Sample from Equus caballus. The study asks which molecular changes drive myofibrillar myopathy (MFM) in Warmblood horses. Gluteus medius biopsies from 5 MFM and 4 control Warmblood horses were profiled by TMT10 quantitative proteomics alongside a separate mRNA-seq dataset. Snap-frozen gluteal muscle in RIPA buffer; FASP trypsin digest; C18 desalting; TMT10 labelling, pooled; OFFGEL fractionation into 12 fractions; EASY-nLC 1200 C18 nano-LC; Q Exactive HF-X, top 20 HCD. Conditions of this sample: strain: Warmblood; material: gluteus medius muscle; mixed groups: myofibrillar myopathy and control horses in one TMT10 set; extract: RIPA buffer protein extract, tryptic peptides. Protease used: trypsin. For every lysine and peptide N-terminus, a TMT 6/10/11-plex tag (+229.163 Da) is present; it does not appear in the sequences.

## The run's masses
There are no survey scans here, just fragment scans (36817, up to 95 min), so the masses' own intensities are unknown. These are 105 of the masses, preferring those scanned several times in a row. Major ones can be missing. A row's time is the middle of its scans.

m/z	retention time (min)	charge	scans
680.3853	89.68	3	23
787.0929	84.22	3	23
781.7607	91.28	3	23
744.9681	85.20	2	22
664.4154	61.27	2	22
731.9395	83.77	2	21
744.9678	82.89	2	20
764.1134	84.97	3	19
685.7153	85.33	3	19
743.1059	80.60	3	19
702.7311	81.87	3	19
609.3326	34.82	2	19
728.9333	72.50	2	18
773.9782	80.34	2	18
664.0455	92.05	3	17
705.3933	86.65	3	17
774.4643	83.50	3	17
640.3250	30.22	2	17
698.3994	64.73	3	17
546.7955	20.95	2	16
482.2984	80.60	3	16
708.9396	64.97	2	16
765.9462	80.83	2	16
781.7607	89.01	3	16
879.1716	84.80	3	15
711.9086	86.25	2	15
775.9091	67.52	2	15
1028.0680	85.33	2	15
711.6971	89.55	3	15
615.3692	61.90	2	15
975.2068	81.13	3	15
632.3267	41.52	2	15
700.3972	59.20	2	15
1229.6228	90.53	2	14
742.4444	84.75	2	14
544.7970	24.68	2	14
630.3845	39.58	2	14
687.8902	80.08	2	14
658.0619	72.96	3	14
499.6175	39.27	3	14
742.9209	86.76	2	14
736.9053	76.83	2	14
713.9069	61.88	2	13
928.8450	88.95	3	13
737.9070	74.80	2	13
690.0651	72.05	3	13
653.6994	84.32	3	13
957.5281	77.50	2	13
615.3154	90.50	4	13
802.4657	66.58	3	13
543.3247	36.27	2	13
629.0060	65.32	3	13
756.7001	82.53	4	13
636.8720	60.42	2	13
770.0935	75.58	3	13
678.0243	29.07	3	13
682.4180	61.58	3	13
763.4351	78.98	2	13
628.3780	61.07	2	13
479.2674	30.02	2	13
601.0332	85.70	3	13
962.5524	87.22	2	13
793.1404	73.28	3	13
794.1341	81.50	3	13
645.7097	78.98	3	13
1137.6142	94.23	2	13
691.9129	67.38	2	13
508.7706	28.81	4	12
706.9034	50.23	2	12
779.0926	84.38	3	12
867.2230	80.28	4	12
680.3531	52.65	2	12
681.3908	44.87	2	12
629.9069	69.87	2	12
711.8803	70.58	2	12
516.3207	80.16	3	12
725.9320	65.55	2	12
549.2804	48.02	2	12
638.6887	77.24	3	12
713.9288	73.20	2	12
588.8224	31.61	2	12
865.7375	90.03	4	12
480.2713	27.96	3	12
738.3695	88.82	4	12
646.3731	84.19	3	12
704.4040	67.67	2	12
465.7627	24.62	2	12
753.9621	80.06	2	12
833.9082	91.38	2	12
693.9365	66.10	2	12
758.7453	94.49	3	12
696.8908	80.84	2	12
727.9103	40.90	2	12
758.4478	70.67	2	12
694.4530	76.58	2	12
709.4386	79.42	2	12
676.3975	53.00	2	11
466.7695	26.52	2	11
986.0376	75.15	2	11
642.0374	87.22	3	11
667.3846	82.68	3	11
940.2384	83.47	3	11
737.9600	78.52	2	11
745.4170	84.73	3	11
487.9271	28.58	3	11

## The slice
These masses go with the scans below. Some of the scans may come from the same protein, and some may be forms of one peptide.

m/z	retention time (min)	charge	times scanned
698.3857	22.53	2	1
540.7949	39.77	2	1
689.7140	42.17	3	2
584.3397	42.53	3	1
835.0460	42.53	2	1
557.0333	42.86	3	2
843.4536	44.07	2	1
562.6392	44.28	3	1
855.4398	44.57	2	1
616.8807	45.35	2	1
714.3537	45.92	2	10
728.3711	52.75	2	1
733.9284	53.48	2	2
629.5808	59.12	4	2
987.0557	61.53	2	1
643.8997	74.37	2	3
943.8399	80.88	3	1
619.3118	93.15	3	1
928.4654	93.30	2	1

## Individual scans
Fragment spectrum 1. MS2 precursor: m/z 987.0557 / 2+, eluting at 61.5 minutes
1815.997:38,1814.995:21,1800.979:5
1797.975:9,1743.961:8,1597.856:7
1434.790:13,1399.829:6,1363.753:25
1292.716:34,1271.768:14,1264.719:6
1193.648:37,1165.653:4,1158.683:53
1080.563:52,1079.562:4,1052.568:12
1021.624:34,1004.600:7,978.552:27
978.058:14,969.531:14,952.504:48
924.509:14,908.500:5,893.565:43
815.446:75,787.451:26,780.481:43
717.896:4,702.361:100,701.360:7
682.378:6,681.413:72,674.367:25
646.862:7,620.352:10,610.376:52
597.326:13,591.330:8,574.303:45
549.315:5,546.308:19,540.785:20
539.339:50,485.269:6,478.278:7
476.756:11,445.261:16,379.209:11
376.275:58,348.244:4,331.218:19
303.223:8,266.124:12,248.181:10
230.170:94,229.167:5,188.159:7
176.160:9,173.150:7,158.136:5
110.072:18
Peak assignments: b4 (702.361); tag ion (230.170); b5 (815.446); y4 (681.413); y1 (376.275); y8 (1158.683); y3 (610.376); b7 (1080.563); y2 (539.339); b6 (952.504); b3 (574.303); y6 (893.565); y5 (780.481); b8 (1193.648); b9 (1292.716); y7 (1021.624); prec-NH3 2+ (978.552); a5 (787.451); b10 (1363.753); a4 (674.367); b7 2+ (540.785); b1 (331.218); a3 (546.308); immonium H (110.072); b2 (445.261); prec-H2O 2+ (978.058); a6 (924.509); y9 (1271.768); b11 (1434.790); b8 2+ (597.326); a7 (1052.568); HQ internal (266.124); QIH internal (379.209); b6 2+ (476.756); a1 (303.223); b12 (1597.856); y7-NH3 (1004.600); HQLV internal (478.278); b9 2+ (646.862); b10 2+ (682.378); a9 (1264.719); y10 (1399.829); a8 (1165.653); b11 2+ (717.896)
Proposed sequence: TNEQIHQLVAAYK [firm, 99%]

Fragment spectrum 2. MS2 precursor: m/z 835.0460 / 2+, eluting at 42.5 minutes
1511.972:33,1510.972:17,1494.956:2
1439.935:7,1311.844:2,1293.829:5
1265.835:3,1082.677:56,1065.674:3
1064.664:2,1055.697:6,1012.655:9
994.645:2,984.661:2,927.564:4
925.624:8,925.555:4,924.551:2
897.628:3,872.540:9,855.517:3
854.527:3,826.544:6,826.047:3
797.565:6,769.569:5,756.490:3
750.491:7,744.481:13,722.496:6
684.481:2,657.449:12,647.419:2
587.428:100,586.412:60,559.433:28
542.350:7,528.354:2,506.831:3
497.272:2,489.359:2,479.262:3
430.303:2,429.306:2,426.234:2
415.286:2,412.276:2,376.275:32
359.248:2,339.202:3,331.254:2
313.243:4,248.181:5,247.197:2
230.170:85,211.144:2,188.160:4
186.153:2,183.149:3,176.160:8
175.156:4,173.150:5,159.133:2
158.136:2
Peak assignments: b1 (587.428); tag ion (230.170); y3 (586.412); y8 (1082.677); y1 (376.275); a1 (559.433); y5 (744.481); y4 (657.449); y6 (872.540); b5 (1012.655); b4 (925.624); b6 2+ (542.350); b3 (797.565); prec-NH3 2+ (826.544); b8 (1293.829); a3 (769.569); PIQ internal (339.202); prec-H2O 2+ (826.047); y6-H2O (854.527); PI-CO internal (183.149); y6-NH3 (855.517); b6-H2O (1065.674); b5 2+ (506.831); a8 (1265.835); a4 (897.628); b2 (684.481); PIQSA internal (497.272); y1-NH3 (359.248); y8-H2O (1064.664); PIQS internal (426.234); a5 (984.661); y2 (489.359); PI internal (211.144); b8 2+ (647.419); b5-H2O (994.645)
Proposed sequence: KPIQSAPLK [firm, 99%]

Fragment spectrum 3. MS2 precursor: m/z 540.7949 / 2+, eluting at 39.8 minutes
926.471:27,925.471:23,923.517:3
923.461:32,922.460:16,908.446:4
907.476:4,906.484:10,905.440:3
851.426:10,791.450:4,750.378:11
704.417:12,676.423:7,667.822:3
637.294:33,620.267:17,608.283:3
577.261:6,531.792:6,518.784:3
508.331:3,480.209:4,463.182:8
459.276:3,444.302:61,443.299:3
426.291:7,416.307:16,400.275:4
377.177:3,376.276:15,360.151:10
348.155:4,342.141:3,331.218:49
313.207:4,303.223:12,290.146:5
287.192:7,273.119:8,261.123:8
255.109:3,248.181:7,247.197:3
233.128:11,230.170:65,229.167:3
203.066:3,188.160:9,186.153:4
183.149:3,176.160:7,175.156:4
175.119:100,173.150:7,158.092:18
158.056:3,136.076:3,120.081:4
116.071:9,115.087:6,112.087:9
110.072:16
Peak assignments: y1 (175.119); tag ion (230.170); b2 (444.302); b1 (331.218); y5 (637.294); y1-NH3 (158.092); y5-NH3 (620.267); a2 (416.307); b4 (704.417); a1 (303.223); y6 (750.378); PY-CO internal (233.128); b6 (906.484); y3-NH3 (360.151); immonium R-NH3 (112.087); y2-NH3 (273.119); PYSD internal (463.182); PY internal (261.123); a4 (676.423); b2-H2O (426.291); prec-H2O 2+ (531.792); y2 (290.146); PYS internal (348.155); b6 isotope (907.476); b5 (791.450); immonium Y (136.076); y3 (377.177); SD internal (203.066)
Proposed sequence: TIPYSDR [firm, 99%]

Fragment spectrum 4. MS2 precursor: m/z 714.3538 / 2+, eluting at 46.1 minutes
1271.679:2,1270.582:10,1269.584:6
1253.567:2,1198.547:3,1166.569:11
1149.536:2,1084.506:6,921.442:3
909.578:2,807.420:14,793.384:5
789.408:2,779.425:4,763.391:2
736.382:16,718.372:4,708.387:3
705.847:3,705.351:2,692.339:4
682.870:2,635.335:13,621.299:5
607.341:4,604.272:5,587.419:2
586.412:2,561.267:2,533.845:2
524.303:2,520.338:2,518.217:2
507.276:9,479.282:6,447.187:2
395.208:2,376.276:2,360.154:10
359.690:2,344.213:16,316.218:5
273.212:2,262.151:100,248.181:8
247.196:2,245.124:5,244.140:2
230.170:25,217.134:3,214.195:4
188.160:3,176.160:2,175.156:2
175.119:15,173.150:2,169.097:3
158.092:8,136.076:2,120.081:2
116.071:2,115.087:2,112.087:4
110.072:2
Peak assignments: tag ion (230.170); y6 (807.420); b3 (621.299); prec-NH3 2+ (705.847); y6-H2O (789.408); prec-H2O 2+ (705.351); y1 (376.276); y6-H2O 2+ (395.208)
Proposed sequence: M(+15.99)EDSDSAAK [fair, 65%]; QRGHEAEESR [speculative, 5%]

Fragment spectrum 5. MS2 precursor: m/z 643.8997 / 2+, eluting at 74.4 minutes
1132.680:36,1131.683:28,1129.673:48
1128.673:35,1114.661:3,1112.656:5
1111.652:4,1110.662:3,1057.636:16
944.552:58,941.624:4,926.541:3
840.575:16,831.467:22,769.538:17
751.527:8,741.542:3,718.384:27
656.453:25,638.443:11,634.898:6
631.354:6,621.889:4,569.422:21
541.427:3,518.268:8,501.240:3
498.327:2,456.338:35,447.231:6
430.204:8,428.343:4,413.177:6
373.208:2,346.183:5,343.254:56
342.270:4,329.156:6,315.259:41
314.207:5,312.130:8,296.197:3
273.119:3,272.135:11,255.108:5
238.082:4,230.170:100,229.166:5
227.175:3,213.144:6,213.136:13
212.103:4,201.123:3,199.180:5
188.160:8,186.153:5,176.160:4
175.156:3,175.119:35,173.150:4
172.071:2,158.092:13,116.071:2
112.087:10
Peak assignments: tag ion (230.170); y9 (944.552); b1 (343.254); a1 (315.259); b2 (456.338); y1 (175.119); y7 (718.384); b4 (656.453); y8 (831.467); b3 (569.422); b5 (769.538); b6 (840.575); y1-NH3 (158.092); y2-NH3 (272.135); b4-H2O (638.443); immonium R-NH3 (112.087); y5 (518.268); b5-H2O (751.527); y4-NH3 (430.204); prec-H2O 2+ (634.898); y6 (631.354); y4 (447.231); y3-NH3 (329.156); y3 (346.183); LIS internal (314.207); TGN-H2O internal (255.108); LI-CO internal (199.180); b7 (941.624); a2 (428.343); LI internal (227.175); IS internal (201.123); y5-NH3 (501.240); a5 (741.542); LIS-H2O internal (296.197); a3 (541.427); TGN internal (273.119); y9-H2O (926.541); SLAT internal (373.208); GN internal (172.071)
Proposed sequence: ILISLATGNR [firm, 99%]

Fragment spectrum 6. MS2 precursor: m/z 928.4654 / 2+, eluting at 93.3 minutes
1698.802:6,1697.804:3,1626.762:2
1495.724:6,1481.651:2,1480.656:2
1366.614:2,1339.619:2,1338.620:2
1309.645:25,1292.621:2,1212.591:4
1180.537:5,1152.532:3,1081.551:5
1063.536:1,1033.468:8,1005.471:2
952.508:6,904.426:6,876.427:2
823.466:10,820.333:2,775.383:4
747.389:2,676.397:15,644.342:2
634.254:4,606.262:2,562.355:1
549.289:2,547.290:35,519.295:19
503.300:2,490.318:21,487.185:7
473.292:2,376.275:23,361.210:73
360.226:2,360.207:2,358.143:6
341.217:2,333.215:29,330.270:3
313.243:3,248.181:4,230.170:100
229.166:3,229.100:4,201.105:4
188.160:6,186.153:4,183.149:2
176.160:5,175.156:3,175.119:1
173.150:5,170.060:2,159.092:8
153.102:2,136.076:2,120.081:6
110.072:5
Peak assignments: tag ion (230.170); b1 (361.210); b2 (547.290); a1 (333.215); y8 (1309.645); y1 (376.275); y2 (490.318); a2 (519.295); y3 (676.397); y4 (823.466); immonium W (159.092); b6 (1033.468); PMEE internal (487.185); y5 (952.508); PME internal (358.143); y9 (1495.724); immonium F (120.081); b5 (904.426); y6 (1081.551); b7 (1180.537); y7 (1212.591); PMEEF internal (634.254); b4 (775.383); PM-CO internal (201.105); PM internal (229.100); a7 (1152.532); y2-NH3 (473.292); y8-NH3 (1292.621); b8 (1366.614); b3 (644.342); a6 (1005.471); b9 isotope (1481.651); PMEEFW internal (820.333); a8 isotope (1339.619); a5 (876.427); a8 (1338.620); b9 (1480.656); a4 (747.389); y6-H2O (1063.536)
Proposed sequence: MWPMEEFWNK [firm, 99%]

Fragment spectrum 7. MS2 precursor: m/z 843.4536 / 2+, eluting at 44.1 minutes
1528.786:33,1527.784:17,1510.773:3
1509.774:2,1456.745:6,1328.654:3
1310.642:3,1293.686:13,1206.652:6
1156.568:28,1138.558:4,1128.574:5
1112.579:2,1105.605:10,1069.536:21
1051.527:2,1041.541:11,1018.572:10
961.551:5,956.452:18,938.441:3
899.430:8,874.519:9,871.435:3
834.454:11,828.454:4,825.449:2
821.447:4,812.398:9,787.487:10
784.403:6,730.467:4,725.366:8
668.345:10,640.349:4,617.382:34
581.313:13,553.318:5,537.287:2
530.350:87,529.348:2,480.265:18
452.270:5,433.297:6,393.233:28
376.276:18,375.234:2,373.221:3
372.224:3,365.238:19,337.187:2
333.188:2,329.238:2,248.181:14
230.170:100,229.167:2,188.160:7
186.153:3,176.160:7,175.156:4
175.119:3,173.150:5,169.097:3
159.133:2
Peak assignments: tag ion (230.170); y3 (530.350); y4 (617.382); b1 (393.233); b10 (1156.568); b9 (1069.536); a1 (365.238); b2 (480.265); y1 (376.276); b8 (956.452); b3 (581.313); y12 (1293.686); prec-H2O 2+ (834.454); a9 (1041.541); y10 (1105.605); b4 (668.345); y6 (787.487); y9 (1018.572); y7 (874.519); b6 (812.398); b7 (899.430); b5 (725.366); y2 (433.297); a6 (784.403); y11 (1206.652); a10 (1128.574); y8 (961.551); a2 (452.270); b10-H2O (1138.558); y5 (730.467); a4 (640.349); a7 (871.435); b12 (1310.642); b8-H2O (938.441); b9-H2O (1051.527)
Proposed sequence: YSTSGSSGLSPGK [firm, 99%]

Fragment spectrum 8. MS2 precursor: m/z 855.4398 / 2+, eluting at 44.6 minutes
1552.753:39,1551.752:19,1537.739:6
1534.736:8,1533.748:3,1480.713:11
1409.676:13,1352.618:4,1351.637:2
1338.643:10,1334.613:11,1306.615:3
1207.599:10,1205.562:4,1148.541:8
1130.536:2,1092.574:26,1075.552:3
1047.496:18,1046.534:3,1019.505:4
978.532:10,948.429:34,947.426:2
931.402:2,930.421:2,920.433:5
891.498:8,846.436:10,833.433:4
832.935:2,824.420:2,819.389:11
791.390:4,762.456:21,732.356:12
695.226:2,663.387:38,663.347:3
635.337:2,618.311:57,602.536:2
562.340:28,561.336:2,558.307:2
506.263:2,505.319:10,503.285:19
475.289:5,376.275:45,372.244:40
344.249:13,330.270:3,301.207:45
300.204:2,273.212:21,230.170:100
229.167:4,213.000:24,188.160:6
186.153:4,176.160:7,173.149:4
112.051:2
Peak assignments: tag ion (230.170); b4 (618.311); y1 (376.275); b1 (301.207); b2 (372.244); y4 (663.387); b7 (948.429); y3 (562.340); y8 (1092.574); a1 (273.212); y5 (762.456); b3 (503.285); b8 (1047.496); y11 (1409.676); a2 (344.249); b5 (732.356); b11 (1334.613); b6 (819.389); prec-H2O 2+ (846.436); y7 (978.532); y2 (505.319); y9 (1207.599); y10 (1338.643); b9 (1148.541); y6 (891.498); a7 (920.433); a3 (475.289); a6 (791.390); a8 (1019.505); b10 (1205.562); y8-NH3 (1075.552); a11 (1306.615); b9-H2O (1130.536); b7-NH3 (931.402); b7-H2O (930.421)
Proposed sequence: AAMDNSEVTGEK [firm, 99%]

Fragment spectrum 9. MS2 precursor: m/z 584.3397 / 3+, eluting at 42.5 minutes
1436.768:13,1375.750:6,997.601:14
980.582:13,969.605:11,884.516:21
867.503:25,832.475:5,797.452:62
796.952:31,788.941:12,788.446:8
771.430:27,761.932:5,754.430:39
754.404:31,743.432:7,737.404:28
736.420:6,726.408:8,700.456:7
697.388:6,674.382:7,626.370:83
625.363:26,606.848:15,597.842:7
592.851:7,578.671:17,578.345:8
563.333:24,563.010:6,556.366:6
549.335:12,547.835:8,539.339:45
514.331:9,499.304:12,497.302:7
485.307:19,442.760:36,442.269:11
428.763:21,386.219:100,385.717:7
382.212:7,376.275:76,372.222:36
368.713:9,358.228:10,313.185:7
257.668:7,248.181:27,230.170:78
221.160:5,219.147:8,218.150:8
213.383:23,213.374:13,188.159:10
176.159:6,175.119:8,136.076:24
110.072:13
Peak assignments: b4 2+ (386.219); y3 (626.370); tag ion (230.170); y1 (376.275); y2 (539.339); y4 (754.430); b5 2+ (442.760); b4-NH3 (754.404); y4-NH3 (737.404); b4 (771.430); b3-NH3 (625.363); b7 2+ (563.333); immonium Y (136.076); b5 (884.516); prec-NH3 3+ (578.671); b8 2+ (606.848); b6 (997.601); b6 2+ (499.304); a6 (969.605); IIQS internal (442.269); b1 (358.228); y4-H2O 2+ (368.713); b2 (514.331); prec-H2O 3+ (578.345); b8-H2O 2+ (597.842); b2 2+ (257.668); a4 (743.432); b3-NH3 2+ (313.185); b2-NH3 (497.302); y4-H2O (736.420); b9 (1375.750)
Proposed sequence: QRQEIIQSYK [firm, 99%]

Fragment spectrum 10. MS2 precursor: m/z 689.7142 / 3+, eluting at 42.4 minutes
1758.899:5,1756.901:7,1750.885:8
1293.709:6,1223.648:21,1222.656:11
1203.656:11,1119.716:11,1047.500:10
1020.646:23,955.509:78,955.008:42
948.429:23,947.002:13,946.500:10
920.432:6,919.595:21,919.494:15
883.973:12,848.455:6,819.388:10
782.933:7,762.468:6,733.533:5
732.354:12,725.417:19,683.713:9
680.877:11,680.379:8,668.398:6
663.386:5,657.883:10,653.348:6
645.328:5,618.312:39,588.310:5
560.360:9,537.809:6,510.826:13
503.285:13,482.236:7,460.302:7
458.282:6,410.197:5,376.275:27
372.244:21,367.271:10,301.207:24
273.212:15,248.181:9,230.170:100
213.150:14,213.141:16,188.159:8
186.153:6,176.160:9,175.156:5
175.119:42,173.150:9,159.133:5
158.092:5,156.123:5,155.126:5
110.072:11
Compared with scan 8, this peptide measures about 357.26 Da heavier. Shared peaks include that scan's b2, b3, b4, b5, b6, b7, b8 and y1. Shifted by that mass: scan 8's y3 to 919.595 (y4 here), y4 to 1020.646 (y5 here), y5 to 1119.716 (y6 here).
Peak assignments: tag ion (230.170); b4 (618.312); y1 (376.275); b1 (301.207); b7 (948.429); y5 (1020.646); b2 (372.244); y4 (919.595); y9 2+ (725.417); a1 (273.212); b3 (503.285); y5 2+ (510.826); y12 2+ (883.973); b5 (732.354); y6 (1119.716); b8 (1047.500); y2 2+ (367.271); b6 (819.388); y6 2+ (560.360); prec-H2O 3+ (683.713); y4 2+ (460.302); y10 2+ (782.933); a7 (920.432); y8 2+ (668.398); y11 2+ (848.455); y2 (733.533)
Proposed sequence: AAMDNSEVTGEKK [firm, 99%]

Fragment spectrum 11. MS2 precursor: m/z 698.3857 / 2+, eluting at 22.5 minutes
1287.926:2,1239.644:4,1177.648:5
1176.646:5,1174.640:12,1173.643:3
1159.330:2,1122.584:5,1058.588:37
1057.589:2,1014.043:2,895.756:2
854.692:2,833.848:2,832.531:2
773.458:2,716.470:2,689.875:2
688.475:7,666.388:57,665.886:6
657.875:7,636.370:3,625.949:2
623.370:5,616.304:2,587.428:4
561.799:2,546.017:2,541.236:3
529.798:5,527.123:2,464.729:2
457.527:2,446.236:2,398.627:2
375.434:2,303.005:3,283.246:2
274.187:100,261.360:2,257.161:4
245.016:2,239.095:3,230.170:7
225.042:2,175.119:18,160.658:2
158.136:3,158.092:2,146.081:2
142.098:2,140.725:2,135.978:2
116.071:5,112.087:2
Peak assignments: y2 (274.187); prec-CH4SO 2+ (666.388); b6-CH4SO (1058.588); y1 (175.119); tag ion (230.170); a2 (688.475); b6 (1122.584); b1 (587.428); y2-NH3 (257.161); b2 (716.470); y4 (446.236); b6 2+ (561.799); prec-NH3 2+ (689.875); y6-CH4SO (616.304); immonium R-NH3 (112.087); y1-NH3 (158.092)
Proposed sequence: KEM(+15.99)SGDVR [firm, 99%]

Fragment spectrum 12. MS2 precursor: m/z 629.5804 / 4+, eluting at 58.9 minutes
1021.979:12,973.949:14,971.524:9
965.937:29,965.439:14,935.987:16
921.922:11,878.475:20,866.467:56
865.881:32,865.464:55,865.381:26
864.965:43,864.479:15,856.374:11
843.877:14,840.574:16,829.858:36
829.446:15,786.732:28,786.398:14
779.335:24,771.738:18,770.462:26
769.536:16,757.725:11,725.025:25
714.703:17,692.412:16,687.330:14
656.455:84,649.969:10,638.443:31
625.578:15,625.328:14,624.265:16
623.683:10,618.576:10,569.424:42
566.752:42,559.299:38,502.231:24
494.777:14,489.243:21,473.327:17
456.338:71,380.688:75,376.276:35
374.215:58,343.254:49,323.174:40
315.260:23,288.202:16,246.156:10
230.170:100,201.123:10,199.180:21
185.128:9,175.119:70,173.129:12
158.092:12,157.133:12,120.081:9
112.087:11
Against scan 5, this peptide measures about 1228.51 Da heavier. Shared peaks include scan 5's b1, b2, b3, b4, b5, b6 and y1.
Peak assignments: tag ion (230.170); b4 (656.455); y6 2+ (380.688); b2 (456.338); y1 (175.119); y3 (374.215); b1 (343.254); b3 (569.424); y10 2+ (566.752); y5 2+ (323.174); y15-NH3 2+ (829.858); y16-NH3 2+ isotope (865.881); b4-H2O (638.443); y18-NH3 2+ isotope (965.937); y16-NH3 2+ (865.381); y20 3+ (725.025); y14-NH3 2+ (779.335); y9 2+ (502.231); a1 (315.260); y4 (489.243); b15 2+ (878.475); b18 3+ (714.703); y11 2+ (624.265); b16 2+ (935.987); b11 2+ (692.412); b6 (840.574); b5 (769.536); prec-NH3 4+ isotope (625.578); y19 3+ (687.330); prec-NH3 4+ (625.328); y18-NH3 2+ (965.439); y18 2+ (973.949); LA-CO internal (157.133); IS-CO internal (173.129); y19-NH3 2+ (1021.979); y1-NH3 (158.092); y17-NH3 2+ (921.922); immonium R-NH3 (112.087); IS internal (201.123); y2 (246.156); LA internal (185.128)
Proposed sequence: ILISLATGNRDEGGEDRDQAR [firm, 99%]

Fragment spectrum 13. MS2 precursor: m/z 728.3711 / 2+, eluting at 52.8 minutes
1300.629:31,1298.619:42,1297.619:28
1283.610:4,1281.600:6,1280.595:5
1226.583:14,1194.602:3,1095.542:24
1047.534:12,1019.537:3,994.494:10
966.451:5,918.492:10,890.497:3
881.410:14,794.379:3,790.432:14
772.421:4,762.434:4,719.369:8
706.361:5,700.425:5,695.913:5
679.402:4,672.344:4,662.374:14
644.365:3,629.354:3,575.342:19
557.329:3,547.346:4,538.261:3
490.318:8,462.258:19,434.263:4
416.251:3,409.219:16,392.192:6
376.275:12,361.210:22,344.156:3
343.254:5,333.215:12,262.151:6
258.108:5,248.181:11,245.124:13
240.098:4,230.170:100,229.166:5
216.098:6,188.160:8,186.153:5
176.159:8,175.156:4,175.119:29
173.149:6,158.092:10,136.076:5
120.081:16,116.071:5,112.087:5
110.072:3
Peak assignments: tag ion (230.170); y1 (175.119); y9 (1095.542); b1 (361.210); b2 (462.258); b3 (575.342); y3 (409.219); immonium F (120.081); y7 (881.410); b5 (790.432); b4 (662.374); y2-NH3 (245.124); b7 (1047.534); a1 (333.215); b6 (918.492); y8 (994.494); y1-NH3 (158.092); prec-H2O 2+ (719.369); y3-NH3 (392.192); SQ internal (216.098); y2 (262.151); QE internal (258.108); immonium R-NH3 (112.087); a3 (547.346); b5-H2O (772.421); a5 (762.434); QE-H2O internal (240.098); a2 (434.263); SQQ internal (344.156); b4-H2O (644.365); a7 (1019.537); a6 (890.497); b8 (1194.602); y6 (794.379); b3-H2O (557.329); y4 (538.261)
Proposed sequence: MTISQQEFSR [firm, 99%]

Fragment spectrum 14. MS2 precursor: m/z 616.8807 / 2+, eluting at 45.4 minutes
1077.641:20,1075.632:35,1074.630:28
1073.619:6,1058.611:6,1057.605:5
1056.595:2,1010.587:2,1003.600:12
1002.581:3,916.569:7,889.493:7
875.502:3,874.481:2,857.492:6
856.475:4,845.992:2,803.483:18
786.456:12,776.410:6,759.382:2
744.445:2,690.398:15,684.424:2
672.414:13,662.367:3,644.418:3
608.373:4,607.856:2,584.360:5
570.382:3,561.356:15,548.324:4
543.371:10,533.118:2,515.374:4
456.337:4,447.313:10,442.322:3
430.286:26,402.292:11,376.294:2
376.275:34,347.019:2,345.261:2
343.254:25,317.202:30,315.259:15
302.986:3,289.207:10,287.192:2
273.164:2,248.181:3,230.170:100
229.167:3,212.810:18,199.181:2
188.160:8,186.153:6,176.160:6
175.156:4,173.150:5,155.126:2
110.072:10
Peak assignments: tag ion (230.170); y1 (376.275); b1 (317.202); b2 (430.286); y5 (803.483); y3 (561.356); y4 (690.398); b4 (672.414); b5 (786.456); a2 (402.292); a1 (289.207); b3 (543.371); y2 (447.313); y6 (916.569); b6 (857.492); prec-NH3 2+ (608.373); a3 (515.374); a4 (644.418)
Proposed sequence: SIIENAK [firm, 99%]
Further peaks fit a co-eluting peptide: LLNNGDK, 2+, precursor 616.37. Ions: b2 (456.337); y3 (548.324); b3 (570.382); y4 (662.367); b4 (684.424); y5 (776.410); b6 (856.475); y6 (889.493)

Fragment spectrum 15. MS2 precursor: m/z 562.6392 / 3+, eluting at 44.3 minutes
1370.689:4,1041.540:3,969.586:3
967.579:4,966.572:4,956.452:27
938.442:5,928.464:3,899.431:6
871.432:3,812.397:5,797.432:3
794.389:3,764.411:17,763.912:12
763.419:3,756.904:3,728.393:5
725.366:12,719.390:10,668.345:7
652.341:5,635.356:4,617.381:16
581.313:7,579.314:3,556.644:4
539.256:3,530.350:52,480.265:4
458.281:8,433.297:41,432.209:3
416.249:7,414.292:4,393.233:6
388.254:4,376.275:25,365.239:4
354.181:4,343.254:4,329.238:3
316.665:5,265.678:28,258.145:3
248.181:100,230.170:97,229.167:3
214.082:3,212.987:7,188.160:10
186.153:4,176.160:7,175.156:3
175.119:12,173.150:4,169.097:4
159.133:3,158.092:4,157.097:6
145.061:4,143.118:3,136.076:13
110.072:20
Same neutral mass as scan 7, at another charge and at about the same time. Recurring here: scan 7's b5, b6, b7, b8, y1, y2, y3 and y4.
Peak assignments: tag ion (230.170); y3 (530.350); y2 (433.297); y3 2+ (265.678); b8 (956.452); y1 (376.275); y4 (617.381); immonium Y (136.076); b5 (725.366); b4 (668.345); b3 (581.313); b1 (393.233); b7 (899.431); b6 (812.397); b8-H2O (938.442); b2 (480.265); prec-H2O 3+ (556.644); a1 (365.239); a7 (871.432); SGL internal (258.145); b6-H2O (794.389); a8 (928.464)
Proposed sequence: YSTSGSSGLSPGK [firm, 99%]

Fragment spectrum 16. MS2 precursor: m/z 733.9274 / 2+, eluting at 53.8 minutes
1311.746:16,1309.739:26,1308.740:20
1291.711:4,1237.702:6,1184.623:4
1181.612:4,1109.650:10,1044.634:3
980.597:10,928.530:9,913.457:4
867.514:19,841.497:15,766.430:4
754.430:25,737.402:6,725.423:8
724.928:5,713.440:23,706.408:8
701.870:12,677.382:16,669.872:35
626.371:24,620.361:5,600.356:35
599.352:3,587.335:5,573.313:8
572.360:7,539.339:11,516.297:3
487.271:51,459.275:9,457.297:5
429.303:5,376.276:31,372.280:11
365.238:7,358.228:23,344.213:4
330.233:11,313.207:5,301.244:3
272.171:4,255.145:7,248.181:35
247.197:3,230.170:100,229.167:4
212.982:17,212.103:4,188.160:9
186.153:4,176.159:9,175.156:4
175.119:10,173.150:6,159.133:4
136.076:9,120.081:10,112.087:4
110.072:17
Against scan 9, the neutral mass is about 284.16 Da lighter. The peaks in common include that scan's b1, y1, y2, y3 and y4. Shifted by that mass: that scan's b4 to 487.271 (b2 here), b5 to 600.356 (b3 here), b6 to 713.440 (b4 here).
Peak assignments: tag ion (230.170); b2 (487.271); b3 (600.356); y1 (376.276); y4 (754.430); y3 (626.371); b1 (358.228); b4 (713.440); y5 (867.514); b5 (841.497); a1 (330.233); y2 (539.339); y7 (1109.650); y6 (980.597); a2 (459.275); immonium Y (136.076); b6 (928.530); prec-NH3 2+ (725.423); a3 (572.360); y4-NH3 (737.402); prec-H2O 2+ (724.928)
Proposed sequence: QEIIQSYK [firm, 99%]

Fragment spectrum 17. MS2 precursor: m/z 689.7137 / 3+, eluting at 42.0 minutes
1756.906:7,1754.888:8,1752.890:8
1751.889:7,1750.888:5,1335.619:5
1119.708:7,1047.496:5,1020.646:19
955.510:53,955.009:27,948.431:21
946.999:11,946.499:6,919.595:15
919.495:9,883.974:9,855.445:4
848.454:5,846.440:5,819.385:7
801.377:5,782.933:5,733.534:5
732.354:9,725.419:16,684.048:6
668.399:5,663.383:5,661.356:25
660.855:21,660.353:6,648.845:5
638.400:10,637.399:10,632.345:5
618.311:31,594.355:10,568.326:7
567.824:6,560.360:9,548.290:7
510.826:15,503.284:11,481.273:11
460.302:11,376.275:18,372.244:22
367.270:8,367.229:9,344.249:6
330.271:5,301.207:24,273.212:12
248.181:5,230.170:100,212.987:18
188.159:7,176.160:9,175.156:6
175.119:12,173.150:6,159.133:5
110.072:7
The same precursor as scan 10 and at about the same time. Shared peaks include that scan's y5 2+, y6, y6 2+, y8 2+, y9 2+, y10 2+, y11 2+ and y12 2+.
Peak assignments: tag ion (230.170); b4 (618.311); b1 (301.207); b2 (372.244); b7 (948.431); y5 (1020.646); y1 (376.275); y9 2+ (725.419); y4 (919.595); y5 2+ (510.826); a1 (273.212); y4 2+ (460.302); b3 (503.284); y12 2+ (883.974); y6 2+ (560.360); b5 (732.354); y2 2+ (367.270); y6 (1119.708); b6 (819.385); prec-NH3 3+ (684.048); a2 (344.249); y2 (733.534); b8 (1047.496); y8 2+ (668.399); b12 2+ (846.440); b6-H2O (801.377); y11 2+ (848.454); y10 2+ (782.933)
Proposed sequence: AAMDNSEVTGEKK [firm, 99%]

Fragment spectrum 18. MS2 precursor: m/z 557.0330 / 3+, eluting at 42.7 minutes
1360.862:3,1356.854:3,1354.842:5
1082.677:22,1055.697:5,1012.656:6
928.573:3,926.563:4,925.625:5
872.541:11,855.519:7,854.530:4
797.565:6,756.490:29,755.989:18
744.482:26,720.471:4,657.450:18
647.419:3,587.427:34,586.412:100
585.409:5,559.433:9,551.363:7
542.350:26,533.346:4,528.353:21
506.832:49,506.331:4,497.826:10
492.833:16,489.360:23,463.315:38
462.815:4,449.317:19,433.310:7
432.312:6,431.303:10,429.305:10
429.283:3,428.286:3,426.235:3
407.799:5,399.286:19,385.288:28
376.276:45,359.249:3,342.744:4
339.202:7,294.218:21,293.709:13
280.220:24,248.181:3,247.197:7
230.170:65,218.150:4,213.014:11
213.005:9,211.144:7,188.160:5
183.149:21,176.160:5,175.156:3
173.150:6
The same neutral mass as scan 2, in a different charge state and at about the same time. The peaks in common include scan 2's b8 2+, y1, y2, y3, y4, y5, y6 and y8.
Peak assignments: y3 (586.412); tag ion (230.170); b5 2+ (506.832); y1 (376.276); b4 2+ (463.315); b1 (587.427); b6 2+ (542.350); y5 (744.482); y2 (489.360); y8 (1082.677); PI-CO internal (183.149); b1 2+ (294.218); b3 2+ (399.286); y4 (657.450); y3 2+ (293.709); y6 (872.541); b5-H2O 2+ (497.826); a1 (559.433); prec-NH3 3+ (551.363); y6-NH3 (855.519); PIQ internal (339.202); PI internal (211.144); b5 (1012.656); b3 (797.565); b4 (925.625); y6-H2O (854.530); b2 2+ (342.744); b6-H2O 2+ (533.346); PIQS internal (426.235); b8 2+ (647.419); y1-NH3 (359.249)
Proposed sequence: KPIQSAPLK [firm, 99%]

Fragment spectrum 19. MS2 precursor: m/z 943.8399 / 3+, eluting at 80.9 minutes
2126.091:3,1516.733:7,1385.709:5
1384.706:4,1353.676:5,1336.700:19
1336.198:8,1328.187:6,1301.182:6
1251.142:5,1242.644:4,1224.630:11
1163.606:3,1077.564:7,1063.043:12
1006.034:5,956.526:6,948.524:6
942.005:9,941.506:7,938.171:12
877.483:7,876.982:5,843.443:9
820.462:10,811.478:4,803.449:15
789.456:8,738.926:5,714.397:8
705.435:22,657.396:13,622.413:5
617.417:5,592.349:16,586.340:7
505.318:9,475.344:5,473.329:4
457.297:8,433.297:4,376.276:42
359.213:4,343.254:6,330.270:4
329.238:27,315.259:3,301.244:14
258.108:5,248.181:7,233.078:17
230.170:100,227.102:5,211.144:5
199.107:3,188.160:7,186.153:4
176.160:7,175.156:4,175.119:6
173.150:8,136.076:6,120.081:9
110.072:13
Peak assignments: tag ion (230.170); y1 (376.276); b1 (329.238); y4 (705.435); y3 (592.349); b9 2+ (803.449); a1 (301.244); b7 2+ (657.396); b13 2+ (1063.043); prec-NH3 3+ (938.171); y8 (1224.630); y5 (820.462); b11 2+ isotope (942.005); b5 (843.443); y2 (505.318); immonium F (120.081); b4 (714.397); b2 (457.297); y10 (1516.733); b11 2+ (941.506); b3 (586.340); y7 (1077.564); b10 2+ isotope (877.483); y6 (948.524); b6 (956.526); immonium Y (136.076); y16 2+ (1251.142); y9 (1353.676); b8 2+ (738.926); QE internal (258.108); b10 2+ (876.982)
Proposed sequence: VQEQELKYEFEQDLSEK [firm, 99%]

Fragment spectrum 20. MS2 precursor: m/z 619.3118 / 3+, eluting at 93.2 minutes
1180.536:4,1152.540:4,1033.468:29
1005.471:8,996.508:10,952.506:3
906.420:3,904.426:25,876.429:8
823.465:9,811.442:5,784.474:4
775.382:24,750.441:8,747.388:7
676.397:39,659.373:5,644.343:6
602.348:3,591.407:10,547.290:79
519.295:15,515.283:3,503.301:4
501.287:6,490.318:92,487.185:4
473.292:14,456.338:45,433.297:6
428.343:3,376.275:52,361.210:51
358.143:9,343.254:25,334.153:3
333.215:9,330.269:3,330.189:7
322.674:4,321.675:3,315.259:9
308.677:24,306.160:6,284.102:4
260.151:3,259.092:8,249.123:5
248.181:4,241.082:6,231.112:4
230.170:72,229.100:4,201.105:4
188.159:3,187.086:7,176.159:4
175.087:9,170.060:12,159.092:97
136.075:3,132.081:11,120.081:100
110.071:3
The same neutral mass as scan 6, at another charge and at about the same time. Recurring here: that scan's b5, b6, b7, y1, y2, y3, y4 and y5.
Peak assignments: immonium F (120.081); immonium W (159.092); y2 (490.318); b2 (547.290); tag ion (230.170); y1 (376.275); b1 (361.210); y3 (676.397); b6 (1033.468); b5 (904.426); b4 (775.382); a2 (519.295); y2-NH3 (473.292); a1 (333.215); PME internal (358.143); y4 (823.465); a5 (876.429); EE internal (259.092); a6 (1005.471); a4 (747.388); y3-NH3 2+ (330.189); FW-CO internal (306.160); b3 (644.343); EE-H2O internal (241.082); y3-NH3 (659.373); a7 (1152.540); b7 (1180.536); PM internal (229.100); PM-CO internal (201.105); PMEE internal (487.185); FW internal (334.153); y5 (952.506)
Proposed sequence: MWPMEEFWNK [firm, 99%]

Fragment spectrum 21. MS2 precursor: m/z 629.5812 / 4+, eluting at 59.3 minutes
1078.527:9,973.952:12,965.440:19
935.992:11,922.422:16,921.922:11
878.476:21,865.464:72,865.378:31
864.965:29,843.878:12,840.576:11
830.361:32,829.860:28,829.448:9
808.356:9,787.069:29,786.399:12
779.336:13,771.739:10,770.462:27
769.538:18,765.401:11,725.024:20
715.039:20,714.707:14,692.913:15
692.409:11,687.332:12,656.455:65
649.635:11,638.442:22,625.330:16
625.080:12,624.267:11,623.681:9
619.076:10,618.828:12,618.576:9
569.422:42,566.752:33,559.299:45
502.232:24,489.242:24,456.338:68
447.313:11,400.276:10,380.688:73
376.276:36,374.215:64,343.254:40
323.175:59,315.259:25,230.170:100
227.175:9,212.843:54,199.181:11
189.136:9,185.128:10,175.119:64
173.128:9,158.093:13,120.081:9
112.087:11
Same precursor as scan 12 and at about the same time. Shared peaks include that scan's y5 2+, y6 2+, y9 2+, y10 2+, y11 2+, y18 2+, y19 3+ and y20 3+.
Peak assignments: tag ion (230.170); y6 2+ (380.688); b2 (456.338); b4 (656.455); y1 (175.119); y3 (374.215); y5 2+ (323.175); b3 (569.422); b1 (343.254); y10 2+ (566.752); y15-NH3 2+ isotope (830.361); y16-NH3 2+ (865.378); y15-NH3 2+ (829.860); a1 (315.259); y4 (489.242); y9 2+ (502.232); b4-H2O (638.442); b15 2+ (878.476); b18 3+ isotope (715.039); y20 3+ (725.024); y18-NH3 2+ (965.440); b5 (769.538); y17-NH3 2+ isotope (922.422); prec-NH3 4+ (625.330); b11 2+ isotope (692.913); b18 3+ (714.707); y14-NH3 2+ (779.336); y1-NH3 (158.093); y19 3+ (687.332); prec-H2O 4+ (625.080); y18 2+ (973.952); b6 (840.576); y11 2+ (624.267); y18 3+ (649.635); b16 2+ (935.992); LI-CO internal (199.181); b11 2+ (692.409); immonium R-NH3 (112.087); y17-NH3 2+ (921.922); LA internal (185.128); y20-NH3 2+ (1078.527); LI internal (227.175)
Proposed sequence: ILISLATGNRDEGGEDRDQAR [firm, 99%]

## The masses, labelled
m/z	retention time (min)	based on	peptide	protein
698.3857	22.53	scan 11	KEM(+15.99)SGDVR	ANXA6
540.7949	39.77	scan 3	TIPYSDR	IMMT
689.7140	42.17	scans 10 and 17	AAMDNSEVTGEKK	IMMT
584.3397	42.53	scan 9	QRQEIIQSYK	ANXA6
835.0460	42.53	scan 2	KPIQSAPLK	IMMT
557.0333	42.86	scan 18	KPIQSAPLK	IMMT
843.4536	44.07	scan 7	YSTSGSSGLSPGK	IMMT
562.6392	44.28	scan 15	YSTSGSSGLSPGK	IMMT
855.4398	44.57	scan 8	AAMDNSEVTGEK	IMMT
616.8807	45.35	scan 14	SIIENAK	IMMT
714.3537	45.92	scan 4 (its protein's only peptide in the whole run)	M(+15.99)EDSDSAAK (uncertain)	DEAF1, if the peptide is right (rests on one peptide)
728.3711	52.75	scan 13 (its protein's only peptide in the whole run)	MTISQQEFSR	PSMD4 (rests on one peptide)
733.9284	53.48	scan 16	QEIIQSYK	ANXA6
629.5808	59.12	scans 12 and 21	ILISLATGNRDEGGEDRDQAR	ANXA6
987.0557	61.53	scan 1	TNEQIHQLVAAYK	ANXA6
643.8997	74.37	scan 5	ILISLATGNR	ANXA6
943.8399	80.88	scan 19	VQEQELKYEFEQDLSEK	IMMT
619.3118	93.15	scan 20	MWPMEEFWNK	TOPORS
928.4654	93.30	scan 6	MWPMEEFWNK	TOPORS

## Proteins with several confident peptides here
- Scans 1, 5, 9, 11, 12, 16 and 21: 6 peptides of Annexin (ANXA6, F6W787). These scans cover residues 54-63, 123-135, 500-520 and 574-581 of its 667 residues.
- Scans 2, 3, 7, 8, 10, 14, 15, 17, 18 and 19: 7 peptides of MICOS complex subunit MIC60 (IMMT, A0A3Q2GV85). These scans cover residues 33-45, 78-84, 102-110, 180-192, 229-235 and 422-438 of its 680 residues.